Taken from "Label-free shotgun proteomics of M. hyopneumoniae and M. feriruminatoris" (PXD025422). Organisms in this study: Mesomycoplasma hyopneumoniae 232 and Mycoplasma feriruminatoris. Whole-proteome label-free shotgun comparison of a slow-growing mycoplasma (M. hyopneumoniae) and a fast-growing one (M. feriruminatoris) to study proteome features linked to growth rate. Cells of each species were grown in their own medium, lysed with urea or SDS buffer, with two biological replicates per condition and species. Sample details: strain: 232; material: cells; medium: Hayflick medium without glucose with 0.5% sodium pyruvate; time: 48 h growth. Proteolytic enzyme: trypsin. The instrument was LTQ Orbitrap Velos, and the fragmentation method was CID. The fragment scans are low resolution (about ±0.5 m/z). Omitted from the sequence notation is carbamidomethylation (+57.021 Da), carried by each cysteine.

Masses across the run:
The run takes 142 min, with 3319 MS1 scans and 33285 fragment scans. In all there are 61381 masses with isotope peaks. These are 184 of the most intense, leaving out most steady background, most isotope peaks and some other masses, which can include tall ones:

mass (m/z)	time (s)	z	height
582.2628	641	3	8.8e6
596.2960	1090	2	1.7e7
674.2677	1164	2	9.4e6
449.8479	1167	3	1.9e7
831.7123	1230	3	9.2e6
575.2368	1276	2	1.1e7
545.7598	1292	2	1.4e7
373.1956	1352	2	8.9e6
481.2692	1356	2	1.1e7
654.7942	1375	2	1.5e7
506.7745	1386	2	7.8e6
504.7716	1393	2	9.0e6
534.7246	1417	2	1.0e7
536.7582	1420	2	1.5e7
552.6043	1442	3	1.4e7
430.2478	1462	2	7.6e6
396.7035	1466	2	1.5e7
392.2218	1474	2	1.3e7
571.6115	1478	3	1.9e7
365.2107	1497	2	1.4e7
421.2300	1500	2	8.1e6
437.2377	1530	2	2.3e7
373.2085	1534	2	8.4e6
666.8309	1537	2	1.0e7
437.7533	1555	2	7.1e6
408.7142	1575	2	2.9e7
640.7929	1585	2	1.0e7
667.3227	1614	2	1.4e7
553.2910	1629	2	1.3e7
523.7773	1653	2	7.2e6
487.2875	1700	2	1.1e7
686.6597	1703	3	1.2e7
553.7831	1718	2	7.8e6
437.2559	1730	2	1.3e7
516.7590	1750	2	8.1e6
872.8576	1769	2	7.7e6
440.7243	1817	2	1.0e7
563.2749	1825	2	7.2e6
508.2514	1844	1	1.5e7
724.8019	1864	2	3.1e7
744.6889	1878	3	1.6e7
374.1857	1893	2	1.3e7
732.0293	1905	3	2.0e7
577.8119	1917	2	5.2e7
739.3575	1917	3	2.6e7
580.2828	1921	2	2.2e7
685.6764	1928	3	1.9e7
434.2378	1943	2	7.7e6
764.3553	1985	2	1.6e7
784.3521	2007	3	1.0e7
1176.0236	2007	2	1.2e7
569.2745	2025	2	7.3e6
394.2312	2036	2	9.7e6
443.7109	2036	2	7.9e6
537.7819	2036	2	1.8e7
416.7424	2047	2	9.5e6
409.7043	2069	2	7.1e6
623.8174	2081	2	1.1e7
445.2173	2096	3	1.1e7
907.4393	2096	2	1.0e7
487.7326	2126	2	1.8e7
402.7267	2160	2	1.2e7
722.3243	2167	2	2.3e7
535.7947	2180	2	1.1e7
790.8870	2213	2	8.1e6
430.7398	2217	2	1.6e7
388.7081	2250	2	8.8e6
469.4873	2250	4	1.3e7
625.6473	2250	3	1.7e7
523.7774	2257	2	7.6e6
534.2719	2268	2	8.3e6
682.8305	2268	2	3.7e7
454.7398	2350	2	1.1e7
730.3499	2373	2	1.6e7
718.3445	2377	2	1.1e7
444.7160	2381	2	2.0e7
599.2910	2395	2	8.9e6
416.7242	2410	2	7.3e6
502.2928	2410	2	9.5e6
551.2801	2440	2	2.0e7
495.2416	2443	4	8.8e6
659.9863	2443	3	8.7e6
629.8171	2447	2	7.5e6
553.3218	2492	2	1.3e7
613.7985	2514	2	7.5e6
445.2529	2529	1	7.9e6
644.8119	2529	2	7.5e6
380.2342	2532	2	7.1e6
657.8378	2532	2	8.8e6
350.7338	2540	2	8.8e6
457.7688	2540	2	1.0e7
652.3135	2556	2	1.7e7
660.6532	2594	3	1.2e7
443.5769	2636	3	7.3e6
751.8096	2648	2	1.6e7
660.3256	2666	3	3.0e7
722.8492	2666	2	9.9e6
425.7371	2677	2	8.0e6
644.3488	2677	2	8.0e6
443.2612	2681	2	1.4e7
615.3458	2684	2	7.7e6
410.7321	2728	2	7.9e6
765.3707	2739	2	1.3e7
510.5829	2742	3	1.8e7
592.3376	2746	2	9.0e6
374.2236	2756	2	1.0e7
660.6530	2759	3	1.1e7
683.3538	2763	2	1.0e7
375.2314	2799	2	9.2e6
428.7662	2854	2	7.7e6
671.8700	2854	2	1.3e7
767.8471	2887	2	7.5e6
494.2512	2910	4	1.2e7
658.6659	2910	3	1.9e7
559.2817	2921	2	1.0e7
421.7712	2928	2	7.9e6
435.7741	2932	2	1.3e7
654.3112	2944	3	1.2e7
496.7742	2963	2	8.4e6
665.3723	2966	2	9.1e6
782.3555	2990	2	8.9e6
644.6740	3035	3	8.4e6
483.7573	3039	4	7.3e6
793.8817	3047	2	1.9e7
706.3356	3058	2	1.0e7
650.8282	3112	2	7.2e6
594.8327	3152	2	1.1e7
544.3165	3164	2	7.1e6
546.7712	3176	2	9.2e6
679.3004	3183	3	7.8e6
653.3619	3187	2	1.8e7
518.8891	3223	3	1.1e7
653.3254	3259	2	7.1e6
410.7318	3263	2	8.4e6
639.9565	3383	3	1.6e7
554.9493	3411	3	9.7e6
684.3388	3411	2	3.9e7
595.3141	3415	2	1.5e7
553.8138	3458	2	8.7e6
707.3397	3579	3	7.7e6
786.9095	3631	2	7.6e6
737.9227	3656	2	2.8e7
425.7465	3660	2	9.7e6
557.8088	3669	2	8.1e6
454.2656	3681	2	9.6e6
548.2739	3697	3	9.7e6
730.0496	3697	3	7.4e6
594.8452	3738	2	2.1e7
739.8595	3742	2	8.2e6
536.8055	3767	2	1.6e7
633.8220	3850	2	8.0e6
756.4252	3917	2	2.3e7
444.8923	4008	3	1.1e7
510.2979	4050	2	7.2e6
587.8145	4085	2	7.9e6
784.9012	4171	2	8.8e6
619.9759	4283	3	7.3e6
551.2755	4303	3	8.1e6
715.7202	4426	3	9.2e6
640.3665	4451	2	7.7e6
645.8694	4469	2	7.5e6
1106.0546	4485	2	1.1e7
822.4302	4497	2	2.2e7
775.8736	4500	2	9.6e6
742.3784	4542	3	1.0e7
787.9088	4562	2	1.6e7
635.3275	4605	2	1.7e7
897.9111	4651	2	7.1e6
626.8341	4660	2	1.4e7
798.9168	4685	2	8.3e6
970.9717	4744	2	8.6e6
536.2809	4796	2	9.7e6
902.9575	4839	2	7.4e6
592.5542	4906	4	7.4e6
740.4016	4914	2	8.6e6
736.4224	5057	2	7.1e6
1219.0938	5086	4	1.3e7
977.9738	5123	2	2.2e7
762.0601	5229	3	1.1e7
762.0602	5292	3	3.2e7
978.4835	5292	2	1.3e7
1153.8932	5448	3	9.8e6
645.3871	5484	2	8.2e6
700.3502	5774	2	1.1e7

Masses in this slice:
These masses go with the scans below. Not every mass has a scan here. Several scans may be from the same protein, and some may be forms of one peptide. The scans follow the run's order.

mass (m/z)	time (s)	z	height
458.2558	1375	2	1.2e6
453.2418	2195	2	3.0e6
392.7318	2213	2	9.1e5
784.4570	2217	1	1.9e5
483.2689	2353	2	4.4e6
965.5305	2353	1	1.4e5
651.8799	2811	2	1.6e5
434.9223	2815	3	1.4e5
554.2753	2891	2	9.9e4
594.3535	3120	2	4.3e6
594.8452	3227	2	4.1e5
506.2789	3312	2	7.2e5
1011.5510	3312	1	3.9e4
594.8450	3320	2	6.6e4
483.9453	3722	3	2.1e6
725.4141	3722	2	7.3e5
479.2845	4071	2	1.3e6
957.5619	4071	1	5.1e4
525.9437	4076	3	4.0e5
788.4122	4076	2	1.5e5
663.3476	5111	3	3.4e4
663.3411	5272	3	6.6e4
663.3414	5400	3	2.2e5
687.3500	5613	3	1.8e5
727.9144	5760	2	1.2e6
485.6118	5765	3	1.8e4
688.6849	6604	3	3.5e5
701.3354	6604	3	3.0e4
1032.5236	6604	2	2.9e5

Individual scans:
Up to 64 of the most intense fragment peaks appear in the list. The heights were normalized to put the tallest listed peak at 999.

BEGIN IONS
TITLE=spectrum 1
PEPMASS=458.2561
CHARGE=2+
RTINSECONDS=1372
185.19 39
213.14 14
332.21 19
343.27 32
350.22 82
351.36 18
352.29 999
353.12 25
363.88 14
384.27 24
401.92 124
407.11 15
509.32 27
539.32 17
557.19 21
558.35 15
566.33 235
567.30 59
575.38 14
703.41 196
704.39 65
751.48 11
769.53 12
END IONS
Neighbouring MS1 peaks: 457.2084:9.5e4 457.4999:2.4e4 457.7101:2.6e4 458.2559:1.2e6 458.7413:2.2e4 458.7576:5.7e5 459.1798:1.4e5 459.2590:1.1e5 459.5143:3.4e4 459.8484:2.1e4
First choice: IVHGGASFK - 0.99
From: Acetate kinase (ackA, Q600F0, Mesomycoplasma hyopneumoniae)
Annotated peaks:
y5 509.32
y6 566.33
y7 703.41
y7(2+) 352.29
y8(2+) 401.92
b3 350.22
y7-18(2+) 343.27
b3-18 332.21
a2 185.19
b3 13C 351.36
y6 13C 567.30
y7 13C 704.39

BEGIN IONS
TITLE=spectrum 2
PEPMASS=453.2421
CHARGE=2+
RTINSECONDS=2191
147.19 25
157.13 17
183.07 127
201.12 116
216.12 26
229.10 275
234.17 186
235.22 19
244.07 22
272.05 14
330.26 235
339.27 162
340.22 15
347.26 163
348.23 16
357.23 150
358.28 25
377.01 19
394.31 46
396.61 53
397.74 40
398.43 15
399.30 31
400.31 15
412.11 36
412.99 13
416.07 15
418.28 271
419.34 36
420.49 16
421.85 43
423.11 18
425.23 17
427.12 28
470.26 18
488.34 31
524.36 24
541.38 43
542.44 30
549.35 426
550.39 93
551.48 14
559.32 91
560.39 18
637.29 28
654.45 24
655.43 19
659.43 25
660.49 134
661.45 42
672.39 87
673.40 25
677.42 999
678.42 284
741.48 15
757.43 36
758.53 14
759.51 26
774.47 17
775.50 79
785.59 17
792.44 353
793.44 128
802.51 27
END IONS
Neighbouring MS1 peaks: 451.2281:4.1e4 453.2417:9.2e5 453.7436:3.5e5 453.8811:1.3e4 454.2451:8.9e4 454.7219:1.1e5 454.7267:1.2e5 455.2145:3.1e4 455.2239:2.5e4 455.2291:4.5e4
First choice: LDQMAISK - 0.99
From: Acetate kinase (ackA, Q600F0, Mesomycoplasma hyopneumoniae)
Annotated peaks:
y1 147.19
y2 234.17
y3 347.26
y4 418.28
y5 549.35
y6 677.42
y7 792.44
b2 229.10
b3 357.23
b4 488.34
b5 559.32
b6 672.39
b7 759.51
y2-18 216.12
y6-18 659.43
y7-17 775.50
b5-18 541.38
b6-18 654.45
a2 201.12
y3-17 or y6-18(2+) 330.26
b3-18 or y6(2+) 339.27
b3 13C 358.28
y4 13C 419.34
y5 13C 550.39
b5 13C 560.39
b6 13C 673.40
y6 13C 678.42
y7 13C 793.44

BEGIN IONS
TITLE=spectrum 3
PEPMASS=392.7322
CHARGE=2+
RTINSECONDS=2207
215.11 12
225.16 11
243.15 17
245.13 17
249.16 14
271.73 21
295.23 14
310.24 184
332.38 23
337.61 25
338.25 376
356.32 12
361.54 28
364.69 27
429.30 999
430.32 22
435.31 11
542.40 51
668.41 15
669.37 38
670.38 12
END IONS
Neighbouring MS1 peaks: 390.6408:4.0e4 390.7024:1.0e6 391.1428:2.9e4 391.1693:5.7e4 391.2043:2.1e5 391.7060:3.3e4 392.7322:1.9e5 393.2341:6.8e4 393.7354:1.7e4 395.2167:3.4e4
First choice: ELIPNAK - 0.95
From: Acetate kinase (ackA, Q600F0, Mesomycoplasma hyopneumoniae)
Annotated peaks:
y3 332.38
y4 429.30
y5 542.40
y5(2+) 271.73
b3 356.32
b3-18 338.25
b4-18 435.31
y4 13C 430.32

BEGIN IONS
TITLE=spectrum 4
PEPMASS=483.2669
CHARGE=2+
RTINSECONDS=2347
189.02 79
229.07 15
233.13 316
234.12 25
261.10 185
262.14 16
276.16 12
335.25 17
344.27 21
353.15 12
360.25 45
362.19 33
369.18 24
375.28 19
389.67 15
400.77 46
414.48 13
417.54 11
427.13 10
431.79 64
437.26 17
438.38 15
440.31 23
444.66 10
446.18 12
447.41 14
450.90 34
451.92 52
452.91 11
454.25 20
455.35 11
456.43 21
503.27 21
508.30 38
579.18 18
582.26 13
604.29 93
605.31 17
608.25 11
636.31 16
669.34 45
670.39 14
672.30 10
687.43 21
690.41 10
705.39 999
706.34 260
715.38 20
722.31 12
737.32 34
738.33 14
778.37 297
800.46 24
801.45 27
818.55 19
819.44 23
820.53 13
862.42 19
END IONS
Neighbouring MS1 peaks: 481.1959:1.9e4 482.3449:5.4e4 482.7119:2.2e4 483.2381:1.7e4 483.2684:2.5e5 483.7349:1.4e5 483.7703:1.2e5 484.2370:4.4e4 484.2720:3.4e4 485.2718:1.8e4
First choice: FITTQVEK - 0.99
From: Acetate kinase (ackA, Q600F0, Mesomycoplasma hyopneumoniae)
Annotated peaks:
y4 503.27
y5 604.29
y6 705.39
b2 261.10
b3 362.19
b7 819.44
y6-18 687.43
y7-18 800.46
a2 233.13
y5 13C 605.31
y6 13C 706.34
b7 13C 820.53

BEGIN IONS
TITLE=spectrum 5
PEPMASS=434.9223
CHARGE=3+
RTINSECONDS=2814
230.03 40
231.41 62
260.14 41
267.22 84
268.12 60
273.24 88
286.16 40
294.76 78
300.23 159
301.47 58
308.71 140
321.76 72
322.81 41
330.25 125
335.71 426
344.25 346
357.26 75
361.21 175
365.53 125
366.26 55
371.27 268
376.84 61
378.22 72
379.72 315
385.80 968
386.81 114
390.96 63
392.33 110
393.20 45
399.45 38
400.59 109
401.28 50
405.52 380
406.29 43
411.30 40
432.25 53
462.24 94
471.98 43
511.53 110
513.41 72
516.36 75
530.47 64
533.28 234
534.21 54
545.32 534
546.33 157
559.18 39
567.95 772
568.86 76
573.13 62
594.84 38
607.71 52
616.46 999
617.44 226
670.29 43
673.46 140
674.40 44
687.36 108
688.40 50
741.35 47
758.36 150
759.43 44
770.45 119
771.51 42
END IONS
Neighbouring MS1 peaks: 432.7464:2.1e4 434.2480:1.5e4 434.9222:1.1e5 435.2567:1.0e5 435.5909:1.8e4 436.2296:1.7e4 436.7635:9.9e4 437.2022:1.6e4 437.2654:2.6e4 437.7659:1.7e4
First choice: APLHNPGALATIK - 0.99
From: Acetate kinase (ackA, Q600F0, Mesomycoplasma hyopneumoniae)
Annotated peaks:
y2 260.14
y3 361.21
y4 432.25
y5 545.32
y5(2+) 273.24
y6(2+) 308.71
y7 673.46
y8 770.45
y8(2+) 385.80
y10(2+) 511.53
y11(2+) 567.95
b5 533.28
b5(2+) 267.22
b7 687.36
b7(2+) 344.25
b8 758.36
b8(2+) 379.72
y12(2+) or y6 616.46
b5 13C 534.21
y5 13C 546.33
y7 13C 674.40
b7 13C 688.40
b8 13C 759.43
y8 13C 771.51

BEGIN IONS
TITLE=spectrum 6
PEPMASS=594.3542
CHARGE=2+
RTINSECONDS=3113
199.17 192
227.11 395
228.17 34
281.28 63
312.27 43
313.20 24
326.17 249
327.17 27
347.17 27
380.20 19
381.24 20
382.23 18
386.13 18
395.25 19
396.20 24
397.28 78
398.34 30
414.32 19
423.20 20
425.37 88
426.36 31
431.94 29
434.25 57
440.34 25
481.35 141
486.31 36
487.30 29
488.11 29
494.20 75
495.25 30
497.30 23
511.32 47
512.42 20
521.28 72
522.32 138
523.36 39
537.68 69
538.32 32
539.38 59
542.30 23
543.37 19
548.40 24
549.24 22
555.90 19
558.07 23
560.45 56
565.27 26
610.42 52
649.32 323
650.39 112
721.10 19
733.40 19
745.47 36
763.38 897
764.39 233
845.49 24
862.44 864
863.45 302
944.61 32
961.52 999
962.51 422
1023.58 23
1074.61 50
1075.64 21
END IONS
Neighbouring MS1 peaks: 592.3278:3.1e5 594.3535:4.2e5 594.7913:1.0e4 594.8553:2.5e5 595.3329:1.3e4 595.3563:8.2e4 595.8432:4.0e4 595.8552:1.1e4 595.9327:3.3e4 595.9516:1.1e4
First choice: ILVVNAGSSSIK - 0.99
From: Acetate kinase (ackA, Q600F0, Mesomycoplasma hyopneumoniae)
Annotated peaks:
y3 347.17
y4 434.25
y7 649.32
y8 763.38
y9 862.44
y10 961.52
y10(2+) 481.35
y11 1074.61
b2 227.11
b3 326.17
b4 425.37
b5 539.38
b6 610.42
y8-18 745.47
y9-17 845.49
b5-17 522.32
b11-18 1023.58
a2 199.17
a4 397.28
a5 511.32
b4 13C 426.36
b5-17 13C 523.36
y8 13C 764.39
y9 13C 863.45
y10 13C 962.51
y11 13C 1075.64

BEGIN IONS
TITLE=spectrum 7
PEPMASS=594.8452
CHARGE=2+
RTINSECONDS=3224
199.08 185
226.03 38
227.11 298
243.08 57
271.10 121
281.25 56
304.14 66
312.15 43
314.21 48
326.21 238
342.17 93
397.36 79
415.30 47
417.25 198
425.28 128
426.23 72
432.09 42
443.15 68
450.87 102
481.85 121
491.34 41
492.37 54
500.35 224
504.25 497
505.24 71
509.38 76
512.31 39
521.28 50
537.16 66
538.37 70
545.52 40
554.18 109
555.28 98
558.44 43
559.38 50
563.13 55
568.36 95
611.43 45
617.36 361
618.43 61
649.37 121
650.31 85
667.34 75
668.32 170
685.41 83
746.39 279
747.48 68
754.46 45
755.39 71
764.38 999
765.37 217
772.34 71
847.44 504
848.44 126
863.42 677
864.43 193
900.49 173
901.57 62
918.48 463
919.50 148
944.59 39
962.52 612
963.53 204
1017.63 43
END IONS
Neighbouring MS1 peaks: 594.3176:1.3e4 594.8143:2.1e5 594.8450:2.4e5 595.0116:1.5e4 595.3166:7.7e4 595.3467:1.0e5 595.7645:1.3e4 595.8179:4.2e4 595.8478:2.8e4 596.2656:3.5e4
Against scan 6, this peptide measures about 0.98 Da heavier. The peaks in common include scan 6's b2, b3, b4, y7 and y10(2+).
First choice: ILVVN(+0.98)AGSSSIK - 0.98
From: Acetate kinase (ackA, Q600F0, Mesomycoplasma hyopneumoniae)
Annotated peaks:
y5 521.28
y7 649.37
y8 764.38
y9 863.42
y10 962.52
y10(2+) 481.85
y11(2+) 538.37
b2 227.11
b3 326.21
b4 425.28
b6 611.43
b7 668.32
b8 755.39
y2-17 243.08
y4-17 417.25
y5-17 504.25
y8-18 746.39
a2 199.08
a4 397.36
a5 512.31
y5-17 13C 505.24
y8-18 13C 747.48
y8 13C 765.37
y9 13C 864.43
y10 13C 963.53

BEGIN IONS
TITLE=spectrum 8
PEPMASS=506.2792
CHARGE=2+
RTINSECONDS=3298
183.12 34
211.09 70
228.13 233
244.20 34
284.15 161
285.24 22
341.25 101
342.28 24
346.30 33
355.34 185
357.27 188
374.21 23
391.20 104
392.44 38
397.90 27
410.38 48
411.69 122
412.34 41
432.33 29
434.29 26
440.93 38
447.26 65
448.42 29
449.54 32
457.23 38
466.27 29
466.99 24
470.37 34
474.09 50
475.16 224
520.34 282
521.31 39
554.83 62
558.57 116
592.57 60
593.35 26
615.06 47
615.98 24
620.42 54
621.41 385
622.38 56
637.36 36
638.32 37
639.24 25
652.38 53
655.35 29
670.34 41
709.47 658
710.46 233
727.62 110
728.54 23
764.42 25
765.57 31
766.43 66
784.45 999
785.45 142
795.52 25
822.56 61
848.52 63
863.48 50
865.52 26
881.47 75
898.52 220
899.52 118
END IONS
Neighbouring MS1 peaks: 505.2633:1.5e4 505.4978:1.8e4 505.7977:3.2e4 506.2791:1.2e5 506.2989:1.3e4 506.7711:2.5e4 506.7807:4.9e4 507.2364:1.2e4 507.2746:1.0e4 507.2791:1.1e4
First choice: INYTYPIK - 0.99
From: Acetate kinase (ackA, Q600F0, Mesomycoplasma hyopneumoniae)
Annotated peaks:
y3 357.27
y4 520.34
y5 621.41
y6 784.45
y7 898.52
b2 228.13
b3 391.20
b5 655.35
b7 865.52
y6-18 766.43
y7-17 881.47
b2-17 211.09
b3-17 374.21
b4-17 475.16
b5-18 637.36
b5-17 638.32
b7-17 848.52
y4 13C 521.31
y5 13C 622.38
y6 13C 785.45
y7 13C 899.52

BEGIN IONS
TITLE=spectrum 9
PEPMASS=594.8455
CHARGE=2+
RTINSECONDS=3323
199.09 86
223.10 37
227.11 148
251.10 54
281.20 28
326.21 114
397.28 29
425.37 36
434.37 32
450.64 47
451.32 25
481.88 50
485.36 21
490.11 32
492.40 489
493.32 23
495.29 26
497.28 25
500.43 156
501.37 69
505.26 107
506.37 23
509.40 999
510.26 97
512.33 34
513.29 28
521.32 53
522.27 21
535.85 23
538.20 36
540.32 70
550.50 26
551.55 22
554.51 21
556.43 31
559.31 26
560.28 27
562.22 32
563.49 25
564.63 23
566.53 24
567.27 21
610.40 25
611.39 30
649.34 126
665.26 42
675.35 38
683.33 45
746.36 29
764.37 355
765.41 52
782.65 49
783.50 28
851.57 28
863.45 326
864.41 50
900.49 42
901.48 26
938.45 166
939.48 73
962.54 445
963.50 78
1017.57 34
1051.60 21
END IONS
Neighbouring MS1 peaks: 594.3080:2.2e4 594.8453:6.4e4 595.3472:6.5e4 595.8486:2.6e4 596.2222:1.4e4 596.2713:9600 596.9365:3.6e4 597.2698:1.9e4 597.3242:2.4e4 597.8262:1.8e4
The same precursor as scan 7, but 2 min later. Shared peaks include scan 7's b3, b4, b6, y5, y7, y8, y9 and y10.
First choice: ILVVN(+0.98)AGSSSIK - 0.99
From: Acetate kinase (ackA, Q600F0, Mesomycoplasma hyopneumoniae)
Annotated peaks:
y4 434.37
y5 521.32
y7 649.34
y8 764.37
y9 863.45
y10 962.54
b2 227.11
b3 326.21
b4 425.37
b5 540.32
b6 611.39
y6-18 560.28
y8-18 746.36
a2 199.09
a4 397.28
a5 512.33
y8 13C 765.41
y9 13C 864.41
y10 13C 963.50

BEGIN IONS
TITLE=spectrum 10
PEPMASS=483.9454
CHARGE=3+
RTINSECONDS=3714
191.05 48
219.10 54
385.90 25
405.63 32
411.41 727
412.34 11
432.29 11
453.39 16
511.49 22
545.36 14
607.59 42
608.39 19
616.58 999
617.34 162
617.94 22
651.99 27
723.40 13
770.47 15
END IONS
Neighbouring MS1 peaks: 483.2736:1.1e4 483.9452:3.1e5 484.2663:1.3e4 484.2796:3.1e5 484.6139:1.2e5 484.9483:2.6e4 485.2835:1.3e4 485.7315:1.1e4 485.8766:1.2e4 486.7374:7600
Relative to scan 5, the neutral mass is about 147.07 Da heavier. Recurring here: scan 5's y4, y5, y8, y8(2+) and y10(2+).
First choice: FAPLHNPGALATIK - 0.99
From: Acetate kinase (ackA, Q600F0, Mesomycoplasma hyopneumoniae)
Annotated peaks:
y4 432.29
y5 545.36
y8 770.47
y8(2+) 385.90
y10(2+) 511.49
y12(2+) 616.58
y12(3+) 411.41
y13(2+) 651.99
b2 219.10
y12-18(2+) 607.59
a2 191.05

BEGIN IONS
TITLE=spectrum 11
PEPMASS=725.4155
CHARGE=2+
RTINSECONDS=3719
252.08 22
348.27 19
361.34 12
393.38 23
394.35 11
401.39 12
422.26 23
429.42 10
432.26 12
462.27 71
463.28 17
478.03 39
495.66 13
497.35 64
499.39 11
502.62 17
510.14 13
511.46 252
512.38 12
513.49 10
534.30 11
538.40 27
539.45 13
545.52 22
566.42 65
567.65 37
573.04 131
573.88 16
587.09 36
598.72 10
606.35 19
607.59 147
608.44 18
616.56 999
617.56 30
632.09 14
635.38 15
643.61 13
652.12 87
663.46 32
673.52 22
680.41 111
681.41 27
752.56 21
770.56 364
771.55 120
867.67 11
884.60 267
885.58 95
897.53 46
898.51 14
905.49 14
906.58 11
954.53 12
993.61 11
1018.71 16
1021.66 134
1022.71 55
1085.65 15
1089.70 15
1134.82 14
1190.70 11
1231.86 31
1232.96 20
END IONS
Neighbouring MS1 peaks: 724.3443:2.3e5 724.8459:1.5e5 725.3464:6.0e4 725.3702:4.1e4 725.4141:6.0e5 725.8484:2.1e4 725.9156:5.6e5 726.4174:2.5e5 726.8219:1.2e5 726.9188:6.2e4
The same neutral mass as scan 10, at another charge and at about the same time. The peaks in common include that scan's y5, y8, y10(2+) and y13(2+).
First choice: FAPLHNPGALATIK - 0.99
From: Acetate kinase (ackA, Q600F0, Mesomycoplasma hyopneumoniae)
Annotated peaks:
y5 545.52
y7 673.52
y8 770.56
y9 884.60
y10 1021.66
y10(2+) 511.46
y12 1231.86
y13(2+) 652.12
b5 566.42
b6 680.41
y8-18 752.56
y12-18(2+) 607.59
b6-17 663.46
a5 538.40
y6 or y12(2+) 616.56
b6 13C 681.41
y8 13C 771.55
y9 13C 885.58
y10 13C 1022.71
y12 13C 1232.96

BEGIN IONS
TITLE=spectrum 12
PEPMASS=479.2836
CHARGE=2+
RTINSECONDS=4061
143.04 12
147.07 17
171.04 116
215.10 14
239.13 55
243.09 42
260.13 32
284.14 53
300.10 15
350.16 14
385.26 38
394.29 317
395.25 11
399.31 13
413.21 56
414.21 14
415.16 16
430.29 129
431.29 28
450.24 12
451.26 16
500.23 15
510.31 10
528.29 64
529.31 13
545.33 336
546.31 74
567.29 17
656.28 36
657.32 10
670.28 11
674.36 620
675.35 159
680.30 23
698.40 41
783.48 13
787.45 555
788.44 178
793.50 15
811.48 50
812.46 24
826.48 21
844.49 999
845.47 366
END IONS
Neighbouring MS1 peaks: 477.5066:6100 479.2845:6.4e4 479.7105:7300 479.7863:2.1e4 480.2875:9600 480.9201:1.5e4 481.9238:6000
First choice: IGLEDGLIK - 0.99
From: Acetate kinase (ackA, Q600F0, Mesomycoplasma hyopneumoniae)
Annotated peaks:
y1 147.07
y2 260.13
y4 430.29
y5 545.33
y6 674.36
y7 787.45
y7(2+) 394.29
y8 844.49
b2 171.04
b3 284.14
b4 413.21
b7 698.40
b8 811.48
y2-17 243.09
y6-18 656.28
y8-18 826.48
b7-18 680.30
b4 13C 414.21
y4 13C 431.29
y5 13C 546.31
y6 13C 675.35
y7 13C 788.44
b8 13C 812.46
y8 13C 845.47

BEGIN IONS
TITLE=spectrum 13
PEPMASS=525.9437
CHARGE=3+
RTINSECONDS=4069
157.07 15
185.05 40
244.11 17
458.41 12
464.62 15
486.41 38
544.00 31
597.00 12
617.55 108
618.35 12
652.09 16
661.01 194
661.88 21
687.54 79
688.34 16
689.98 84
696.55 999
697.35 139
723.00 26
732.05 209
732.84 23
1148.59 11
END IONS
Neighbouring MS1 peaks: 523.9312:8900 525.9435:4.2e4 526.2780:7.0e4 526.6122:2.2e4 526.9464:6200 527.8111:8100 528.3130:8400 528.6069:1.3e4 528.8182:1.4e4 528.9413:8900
First choice: LAASFDTAFHGTIPK - 0.99
From: Acetate kinase (ackA, Q600F0, Mesomycoplasma hyopneumoniae)
Annotated peaks:
y2 244.11
y9(2+) 486.41
y10(2+) 544.00
y11(2+) 617.55
y12(2+) 661.01
y13(2+) 696.55
y14(2+) 732.05
b2 185.05
y13-18(2+) 687.54
y14-18(2+) 723.00

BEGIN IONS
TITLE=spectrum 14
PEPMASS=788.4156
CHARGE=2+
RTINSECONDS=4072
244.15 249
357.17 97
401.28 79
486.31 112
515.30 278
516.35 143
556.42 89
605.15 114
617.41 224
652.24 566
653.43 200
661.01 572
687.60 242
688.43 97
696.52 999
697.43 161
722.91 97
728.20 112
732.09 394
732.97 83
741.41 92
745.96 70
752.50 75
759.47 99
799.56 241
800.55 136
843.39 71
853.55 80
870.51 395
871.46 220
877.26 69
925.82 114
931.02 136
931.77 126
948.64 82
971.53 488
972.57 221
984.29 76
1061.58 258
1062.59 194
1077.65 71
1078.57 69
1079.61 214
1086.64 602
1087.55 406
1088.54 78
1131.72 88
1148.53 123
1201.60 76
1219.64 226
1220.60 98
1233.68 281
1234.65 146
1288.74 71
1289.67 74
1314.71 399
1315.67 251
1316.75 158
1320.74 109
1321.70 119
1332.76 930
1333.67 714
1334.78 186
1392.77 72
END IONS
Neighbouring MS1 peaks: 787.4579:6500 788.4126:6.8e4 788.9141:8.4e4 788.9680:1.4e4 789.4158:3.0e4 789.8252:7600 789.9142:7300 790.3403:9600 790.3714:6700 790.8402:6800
The same neutral mass as scan 13, in a different charge state and at about the same time. Recurring here: scan 13's y2, y9(2+), y11(2+), y12(2+), y13(2+) and y14(2+).
First choice: LAASFDTAFHGTIPK - 0.99
From: Acetate kinase (ackA, Q600F0, Mesomycoplasma hyopneumoniae)
Annotated peaks:
y2 244.15
y3 357.17
y5 515.30
y6 652.24
y7 799.56
y8 870.51
y9 971.53
y9(2+) 486.31
y10 1086.64
y11 1233.68
y11(2+) 617.41
y12 1320.74
y12(2+) 661.01
y13(2+) 696.52
y14(2+) 732.09
b10 1061.58
b12 1219.64
b13 1332.76
y8-17 853.55
b8-18 759.47
b12-18 1201.60
b13-18 1314.71
y6 13C 653.43
y7 13C 800.55
y8 13C 871.46
y9 13C 972.57
b10 13C 1062.59
y10 13C 1087.55
b12 13C 1220.60
y11 13C 1234.65
b13-18 13C 1315.67
b13 13C 1333.67

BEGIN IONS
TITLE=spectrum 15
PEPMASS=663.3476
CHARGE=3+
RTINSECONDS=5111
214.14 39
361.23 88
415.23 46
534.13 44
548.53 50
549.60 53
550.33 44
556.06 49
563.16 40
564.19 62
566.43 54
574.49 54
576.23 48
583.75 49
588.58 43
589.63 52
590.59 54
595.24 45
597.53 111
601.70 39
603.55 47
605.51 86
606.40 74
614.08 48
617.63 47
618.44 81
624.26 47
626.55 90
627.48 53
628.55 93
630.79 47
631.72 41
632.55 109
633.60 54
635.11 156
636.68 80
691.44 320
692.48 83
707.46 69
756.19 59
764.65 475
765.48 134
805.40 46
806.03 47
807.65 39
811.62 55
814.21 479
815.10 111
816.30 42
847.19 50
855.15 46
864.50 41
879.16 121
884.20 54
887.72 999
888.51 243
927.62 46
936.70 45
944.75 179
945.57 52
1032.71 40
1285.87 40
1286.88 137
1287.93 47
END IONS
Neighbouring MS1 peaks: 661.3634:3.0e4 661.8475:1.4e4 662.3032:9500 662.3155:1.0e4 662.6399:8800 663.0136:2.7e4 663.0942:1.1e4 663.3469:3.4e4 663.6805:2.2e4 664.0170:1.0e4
First choice: VNFVNMHIGNGISLCAIK selected as M+1 - 0.98
From: Acetate kinase (ackA, Q600F0, Mesomycoplasma hyopneumoniae)
Annotated peaks:
y6 691.44
y10 1032.71
y13(2+) 707.46
y14(2+) 764.65
y15(2+) 814.21
y16(2+) 887.72
y17(2+) 944.75
b2 214.14
b3 361.23
b5 574.49
b16(2+) 864.50

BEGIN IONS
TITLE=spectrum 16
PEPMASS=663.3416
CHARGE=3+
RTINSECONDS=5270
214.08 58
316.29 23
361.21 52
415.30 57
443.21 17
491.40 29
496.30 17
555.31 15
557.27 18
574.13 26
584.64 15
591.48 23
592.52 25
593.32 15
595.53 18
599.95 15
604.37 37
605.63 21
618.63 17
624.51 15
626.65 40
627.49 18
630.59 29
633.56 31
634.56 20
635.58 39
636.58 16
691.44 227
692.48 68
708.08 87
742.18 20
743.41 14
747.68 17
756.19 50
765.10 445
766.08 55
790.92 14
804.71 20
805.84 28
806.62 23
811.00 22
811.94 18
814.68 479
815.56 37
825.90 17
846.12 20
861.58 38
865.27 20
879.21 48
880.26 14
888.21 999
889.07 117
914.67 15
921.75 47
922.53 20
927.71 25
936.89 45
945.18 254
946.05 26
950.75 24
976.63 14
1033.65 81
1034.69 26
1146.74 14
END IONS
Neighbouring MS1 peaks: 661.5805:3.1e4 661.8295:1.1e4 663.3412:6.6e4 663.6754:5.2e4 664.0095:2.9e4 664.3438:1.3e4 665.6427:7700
First choice: VNFVNMHIGN(+0.98)GISLCAIK - 0.98
From: Acetate kinase (ackA, Q600F0, Mesomycoplasma hyopneumoniae)
Annotated peaks:
y4 491.40
y5 604.37
y6 691.44
y8 861.58
y10 1033.65
y13(2+) 708.08
y14(2+) 765.10
y15(2+) 814.68
y16(2+) 888.21
y17(2+) 945.18
b2 214.08
b3 361.21
b17(2+) 921.75
y6 13C 692.48
y10 13C 1034.69

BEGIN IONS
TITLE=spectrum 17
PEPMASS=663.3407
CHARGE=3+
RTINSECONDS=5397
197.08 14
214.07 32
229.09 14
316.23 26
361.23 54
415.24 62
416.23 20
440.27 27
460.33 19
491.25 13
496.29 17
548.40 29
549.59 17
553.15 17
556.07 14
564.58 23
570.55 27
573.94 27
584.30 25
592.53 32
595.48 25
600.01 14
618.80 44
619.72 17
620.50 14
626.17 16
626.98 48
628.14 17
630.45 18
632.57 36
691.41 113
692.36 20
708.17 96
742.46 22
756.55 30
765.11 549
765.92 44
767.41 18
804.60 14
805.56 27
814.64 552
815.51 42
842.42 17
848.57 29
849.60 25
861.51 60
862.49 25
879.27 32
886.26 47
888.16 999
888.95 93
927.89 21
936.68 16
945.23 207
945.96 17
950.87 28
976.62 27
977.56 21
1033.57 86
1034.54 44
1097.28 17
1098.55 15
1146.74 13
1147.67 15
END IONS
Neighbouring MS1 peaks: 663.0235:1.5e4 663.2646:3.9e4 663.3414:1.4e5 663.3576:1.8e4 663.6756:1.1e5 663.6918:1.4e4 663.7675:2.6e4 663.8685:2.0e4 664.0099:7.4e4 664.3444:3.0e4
The same precursor as scan 16, but 2 min later. Shared peaks include that scan's y6, y8, y10, y13(2+), y14(2+), y15(2+), y16(2+) and y17(2+).
First choice: VNFVNMHIGN(+0.98)GISLCAIK - 0.95
From: Acetate kinase (ackA, Q600F0, Mesomycoplasma hyopneumoniae)
Annotated peaks:
y6 691.41
y8 861.51
y9 976.62
y10 1033.57
y11(2+) 573.94
y13(2+) 708.17
y14(2+) 765.11
y15(2+) 814.64
y16(2+) 888.16
y17(2+) 945.23
b2 214.07
b3 361.23
y15-18(2+) 805.56
y6 13C 692.36
y8 13C 862.49
y9 13C 977.56
y10 13C 1034.54

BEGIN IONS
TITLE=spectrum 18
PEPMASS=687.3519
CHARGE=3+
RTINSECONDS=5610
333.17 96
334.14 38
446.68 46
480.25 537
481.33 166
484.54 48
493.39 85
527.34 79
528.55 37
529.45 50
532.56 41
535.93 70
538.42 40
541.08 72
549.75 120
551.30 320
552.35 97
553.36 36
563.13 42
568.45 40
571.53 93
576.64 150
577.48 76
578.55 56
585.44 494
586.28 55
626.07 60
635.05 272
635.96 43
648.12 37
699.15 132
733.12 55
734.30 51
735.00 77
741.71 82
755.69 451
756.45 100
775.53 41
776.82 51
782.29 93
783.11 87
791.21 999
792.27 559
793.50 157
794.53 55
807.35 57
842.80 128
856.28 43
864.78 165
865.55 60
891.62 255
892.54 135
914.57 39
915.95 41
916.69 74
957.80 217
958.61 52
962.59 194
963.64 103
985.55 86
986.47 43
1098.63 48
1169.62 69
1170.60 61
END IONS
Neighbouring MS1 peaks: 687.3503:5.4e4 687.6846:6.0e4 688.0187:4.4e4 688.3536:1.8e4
First choice: DNFANHSQALAVQIAFWK - 0.99
From: Acetate kinase (ackA, Q600F0, Mesomycoplasma hyopneumoniae)
Annotated peaks:
y2 333.17
y3 480.25
y4 551.30
y7 891.62
y8 962.59
y15(2+) 842.80
y16(2+) 915.95
b9 985.55
b9(2+) 493.39
b10 1098.63
b10(2+) 549.75
b11 1169.62
b11(2+) 585.44
b12(2+) 635.05
b14(2+) 755.69
b15(2+) 791.21
b16(2+) 864.78
b17(2+) 957.80
b6 or b13(2+) 699.15
y3 13C 481.33
y4 13C 552.35
y7 13C 892.54
y8 13C 963.64
b9 13C 986.47
b11 13C 1170.60

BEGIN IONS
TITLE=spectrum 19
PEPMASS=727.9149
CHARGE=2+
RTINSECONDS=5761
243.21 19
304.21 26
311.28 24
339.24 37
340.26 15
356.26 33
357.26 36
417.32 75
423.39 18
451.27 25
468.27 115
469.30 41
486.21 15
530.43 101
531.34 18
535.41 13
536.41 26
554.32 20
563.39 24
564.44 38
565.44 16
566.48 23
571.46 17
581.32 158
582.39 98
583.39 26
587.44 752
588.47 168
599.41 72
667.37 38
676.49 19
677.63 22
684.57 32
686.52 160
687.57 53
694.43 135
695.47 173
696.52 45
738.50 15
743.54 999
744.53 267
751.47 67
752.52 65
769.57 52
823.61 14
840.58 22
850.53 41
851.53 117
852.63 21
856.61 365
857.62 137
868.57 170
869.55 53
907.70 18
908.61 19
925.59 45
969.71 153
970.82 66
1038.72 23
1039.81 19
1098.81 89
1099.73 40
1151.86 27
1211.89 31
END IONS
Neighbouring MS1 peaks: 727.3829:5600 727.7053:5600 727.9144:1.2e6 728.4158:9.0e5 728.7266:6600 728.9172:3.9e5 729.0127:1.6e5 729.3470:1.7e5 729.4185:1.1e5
First choice: ENLELLGVGLIER - 0.99
From: Acetate kinase (ackA, Q600F0, Mesomycoplasma hyopneumoniae)
Annotated peaks:
y2 304.21
y3 417.32
y4 530.43
y5 587.44
y6 686.52
y7 743.54
y8 856.61
y9 969.71
y10 1098.81
y11 1211.89
b3 357.26
b5 599.41
b7 769.57
b8 868.57
b9 925.59
b10 1038.72
b11 1151.86
b3-18 339.24
b4-18 468.27
b5-18 581.32
b6-18 694.43
b6-17 695.47
b7-18 751.47
b8-18 850.53
b8-17 851.53
b9-17 908.61
a6 684.57
a8 840.58
y4 13C 531.34
y5 13C 588.47
y6 13C 687.57
b6-17 13C 696.52
y7 13C 744.53
b8-17 13C 852.63
y8 13C 857.62
b8 13C 869.55
y9 13C 970.82
b10 13C 1039.81
y10 13C 1099.73

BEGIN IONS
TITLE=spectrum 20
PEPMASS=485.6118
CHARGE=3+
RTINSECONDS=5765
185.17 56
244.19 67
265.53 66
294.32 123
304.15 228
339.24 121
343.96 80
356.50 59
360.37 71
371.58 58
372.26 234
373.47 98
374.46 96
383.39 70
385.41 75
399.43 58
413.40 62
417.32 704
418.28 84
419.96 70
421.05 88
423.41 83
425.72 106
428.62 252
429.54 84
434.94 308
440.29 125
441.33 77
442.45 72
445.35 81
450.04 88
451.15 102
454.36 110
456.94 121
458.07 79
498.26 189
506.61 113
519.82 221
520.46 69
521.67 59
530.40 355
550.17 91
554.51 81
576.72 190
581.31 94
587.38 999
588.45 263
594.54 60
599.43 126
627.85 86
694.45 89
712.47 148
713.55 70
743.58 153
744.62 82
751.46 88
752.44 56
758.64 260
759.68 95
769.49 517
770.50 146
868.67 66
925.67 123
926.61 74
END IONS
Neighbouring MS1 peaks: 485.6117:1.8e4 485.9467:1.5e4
Same neutral mass as scan 19, at another charge and at about the same time. Recurring here: that scan's b7, b8, b9, y2, y3, y4, y5 and y7.
First choice: ENLELLGVGLIER - 0.99
From: Acetate kinase (ackA, Q600F0, Mesomycoplasma hyopneumoniae)
Annotated peaks:
y2 304.15
y3 417.32
y4 530.40
y5 587.38
y5(2+) 294.32
y6(2+) 343.96
y7 743.58
y7(2+) 372.26
y10(2+) 550.17
b2 244.19
b5 599.43
b6 712.47
b7 769.49
b7(2+) 385.41
b8 868.67
b8(2+) 434.94
b9 925.67
b10(2+) 519.82
b11(2+) 576.72
y8-18(2+) 419.96
b3-18 339.24
b6-18 694.45
b7-18 751.46
b9-18(2+) 454.36
y3 13C 418.28
y5 13C 588.45
b6 13C 713.55
y7 13C 744.62
b7 13C 770.50
b9 13C 926.61

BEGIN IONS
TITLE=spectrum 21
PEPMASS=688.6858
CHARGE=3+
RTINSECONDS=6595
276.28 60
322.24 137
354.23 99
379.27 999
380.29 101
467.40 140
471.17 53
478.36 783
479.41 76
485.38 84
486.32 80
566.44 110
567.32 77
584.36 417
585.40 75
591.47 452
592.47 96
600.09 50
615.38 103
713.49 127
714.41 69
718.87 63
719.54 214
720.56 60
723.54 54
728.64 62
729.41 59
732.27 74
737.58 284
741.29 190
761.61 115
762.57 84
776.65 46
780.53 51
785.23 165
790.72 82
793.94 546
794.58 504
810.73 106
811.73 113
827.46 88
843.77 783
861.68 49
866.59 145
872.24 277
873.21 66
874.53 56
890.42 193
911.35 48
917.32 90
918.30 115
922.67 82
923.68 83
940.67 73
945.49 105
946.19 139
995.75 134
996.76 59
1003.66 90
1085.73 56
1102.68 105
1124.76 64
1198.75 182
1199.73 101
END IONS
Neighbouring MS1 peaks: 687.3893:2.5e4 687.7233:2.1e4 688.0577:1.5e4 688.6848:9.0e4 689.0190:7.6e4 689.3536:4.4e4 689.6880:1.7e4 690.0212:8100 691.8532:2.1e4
First choice: ENQLVENLEEFQLVGFR - 0.99
From: Acetate kinase (ackA, Q600F0, Mesomycoplasma hyopneumoniae)
Annotated peaks:
y2 322.24
y3 379.27
y4 478.36
y5 591.47
y6 719.54
y7 866.59
y8 995.75
y9 1124.76
y12(2+) 741.29
y13(2+) 790.72
y15(2+) 911.35
b4 485.38
b5 584.36
b6 713.49
b7 827.46
b8 940.67
b10 1198.75
b10(2+) 600.09
b12(2+) 737.58
b13(2+) 793.94
b14(2+) 843.77
b15(2+) 872.24
b16(2+) 945.49
b3-18 354.23
b4-18 467.40
b5-18 566.44
b12-18(2+) 728.64
y3 13C 380.29
y4 13C 479.41
b5 13C 585.40
y5 13C 592.47
b6 13C 714.41
y6 13C 720.56
y8 13C 996.76
b10 13C 1199.73

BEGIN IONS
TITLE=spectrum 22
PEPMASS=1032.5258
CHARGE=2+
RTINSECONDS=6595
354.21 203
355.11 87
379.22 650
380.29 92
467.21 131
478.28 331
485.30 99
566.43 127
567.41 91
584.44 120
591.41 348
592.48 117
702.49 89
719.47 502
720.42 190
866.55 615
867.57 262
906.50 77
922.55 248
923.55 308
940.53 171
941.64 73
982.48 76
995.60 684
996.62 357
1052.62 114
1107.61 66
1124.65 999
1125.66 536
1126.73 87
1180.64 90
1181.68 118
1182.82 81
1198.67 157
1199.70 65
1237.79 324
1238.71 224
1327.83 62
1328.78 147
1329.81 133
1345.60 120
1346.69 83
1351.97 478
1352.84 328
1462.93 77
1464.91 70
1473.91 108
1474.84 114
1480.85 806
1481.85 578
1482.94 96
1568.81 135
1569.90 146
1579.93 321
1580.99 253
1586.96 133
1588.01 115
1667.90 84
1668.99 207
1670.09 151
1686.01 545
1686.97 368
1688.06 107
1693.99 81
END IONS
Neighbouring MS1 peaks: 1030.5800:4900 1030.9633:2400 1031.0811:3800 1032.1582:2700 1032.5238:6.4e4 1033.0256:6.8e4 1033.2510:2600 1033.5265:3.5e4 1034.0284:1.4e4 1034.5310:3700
The same neutral mass as scan 21, in a different charge state and at about the same time. Shared peaks include scan 21's b10, y3, y4, y5, y6, y7, y8 and y9.
First choice: ENQLVENLEEFQLVGFR - 0.99
From: Acetate kinase (ackA, Q600F0, Mesomycoplasma hyopneumoniae)
Annotated peaks:
y3 379.22
y4 478.28
y5 591.41
y6 719.47
y7 866.55
y8 995.60
y9 1124.65
y10 1237.79
y12 1480.85
y13 1579.93
b4 485.30
b5 584.44
b8 940.53
b10 1198.67
b11 1345.60
b13 1586.96
b14 1686.01
y6-17 702.49
y9-17 1107.61
y12-18 1462.93
b3-18 354.21
b4-18 467.21
b5-18 566.43
b8-18 922.55
b8-17 923.55
b9-17 1052.62
b10-18 1180.64
b10-17 1181.68
b11-18 1327.83
b13-18 1568.81
b13-17 1569.90
b14-18 1667.90
y3 13C 380.29
y5 13C 592.48
y6 13C 720.42
y7 13C 867.57
b8 13C 941.64
y8 13C 996.62
y9 13C 1125.66
b10-17 13C 1182.82
b10 13C 1199.70
y10 13C 1238.71
b11 13C 1346.69
y12 13C 1481.85
y13 13C 1580.99
b13 13C 1588.01
b14 13C 1686.97

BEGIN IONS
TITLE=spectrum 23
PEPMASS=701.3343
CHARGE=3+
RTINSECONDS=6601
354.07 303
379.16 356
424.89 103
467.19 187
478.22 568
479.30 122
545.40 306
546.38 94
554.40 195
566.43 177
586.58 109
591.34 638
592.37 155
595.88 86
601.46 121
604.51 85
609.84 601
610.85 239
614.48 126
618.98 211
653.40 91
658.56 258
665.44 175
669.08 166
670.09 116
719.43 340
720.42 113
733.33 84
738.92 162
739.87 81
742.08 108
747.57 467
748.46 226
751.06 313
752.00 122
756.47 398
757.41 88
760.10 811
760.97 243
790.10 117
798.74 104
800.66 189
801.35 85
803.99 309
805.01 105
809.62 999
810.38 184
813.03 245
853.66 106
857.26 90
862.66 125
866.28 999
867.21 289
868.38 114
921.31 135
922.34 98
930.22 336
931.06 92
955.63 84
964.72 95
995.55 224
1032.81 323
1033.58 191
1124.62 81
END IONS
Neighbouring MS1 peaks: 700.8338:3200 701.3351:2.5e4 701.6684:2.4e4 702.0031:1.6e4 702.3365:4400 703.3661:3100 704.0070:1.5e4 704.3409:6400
Compared with scan 22, this peptide measures about 37.94 Da heavier. Shared peaks include that scan's y3, y4, y5, y6, y8 and y9.
First choice: ENQLVENLEEFQLVGFR with a calcium ion in place of two protons (+37.947 Da) (unlocalised) - 0.90
From: Acetate kinase (ackA, Q600F0, Mesomycoplasma hyopneumoniae)
Annotated peaks:
y3 379.16
y4 478.22
y5 591.34
y6 719.43
y8 995.55
y9 1124.62
y12(2+) 760.10
y13(2+) 809.62
y15(2+) 930.22
b12(2+) 756.47
b13(2+) 813.03
b3-18 354.07
b4-18 467.19
b9-18(2+) 545.40
b10-18(2+) 609.84
b12-18(2+) 747.57
b13-18(2+) 803.99
b9(2+) or y9-17(2+) 554.40
y14(2+) or y7 866.28
y4 13C 479.30
y5 13C 592.37
y6 13C 720.42

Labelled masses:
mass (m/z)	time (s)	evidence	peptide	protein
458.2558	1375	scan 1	IVHGGASFK	ackA
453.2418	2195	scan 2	LDQMAISK	ackA
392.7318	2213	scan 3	ELIPNAK	ackA
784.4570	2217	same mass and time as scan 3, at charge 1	ELIPNAK	ackA
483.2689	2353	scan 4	FITTQVEK	ackA
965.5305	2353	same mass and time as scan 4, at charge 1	FITTQVEK	ackA
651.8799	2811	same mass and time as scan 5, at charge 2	APLHNPGALATIK	ackA
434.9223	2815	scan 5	APLHNPGALATIK	ackA
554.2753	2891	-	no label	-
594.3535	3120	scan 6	ILVVNAGSSSIK	ackA
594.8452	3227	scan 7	ILVVN(+0.98)AGSSSIK	ackA
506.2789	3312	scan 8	INYTYPIK	ackA
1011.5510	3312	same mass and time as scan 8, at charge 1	INYTYPIK	ackA
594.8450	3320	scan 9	ILVVN(+0.98)AGSSSIK	ackA
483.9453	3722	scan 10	FAPLHNPGALATIK	ackA
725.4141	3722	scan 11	FAPLHNPGALATIK	ackA
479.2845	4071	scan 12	IGLEDGLIK	ackA
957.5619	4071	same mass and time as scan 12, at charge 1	IGLEDGLIK	ackA
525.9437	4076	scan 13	LAASFDTAFHGTIPK	ackA
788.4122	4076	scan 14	LAASFDTAFHGTIPK	ackA
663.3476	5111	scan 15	VNFVNMHIGNGISLCAIK selected as M+1	ackA
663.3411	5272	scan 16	VNFVNMHIGN(+0.98)GISLCAIK	ackA
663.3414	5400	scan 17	VNFVNMHIGN(+0.98)GISLCAIK	ackA
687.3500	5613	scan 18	DNFANHSQALAVQIAFWK	ackA
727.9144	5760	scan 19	ENLELLGVGLIER	ackA
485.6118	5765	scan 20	ENLELLGVGLIER	ackA
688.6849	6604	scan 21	ENQLVENLEEFQLVGFR	ackA
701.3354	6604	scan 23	ENQLVENLEEFQLVGFR + a calcium ion in place of two protons (+37.947 Da) (site open)	ackA
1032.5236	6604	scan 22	ENQLVENLEEFQLVGFR	ackA

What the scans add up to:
- Scans 1, 2, 3, 4, 5, 6, 7, 8, 9, 10, 11, 12, 13, 14, 15, 16, 17, 18, 19, 20, 21, 22 and 23: 14 peptides of Acetate kinase (ackA, Q600F0, Mesomycoplasma hyopneumoniae). These scans cover residues 5-16, 23-44, 56-99, 104-111, 118-131, 135-164, 185-192 and 199-216 of its 402 residues.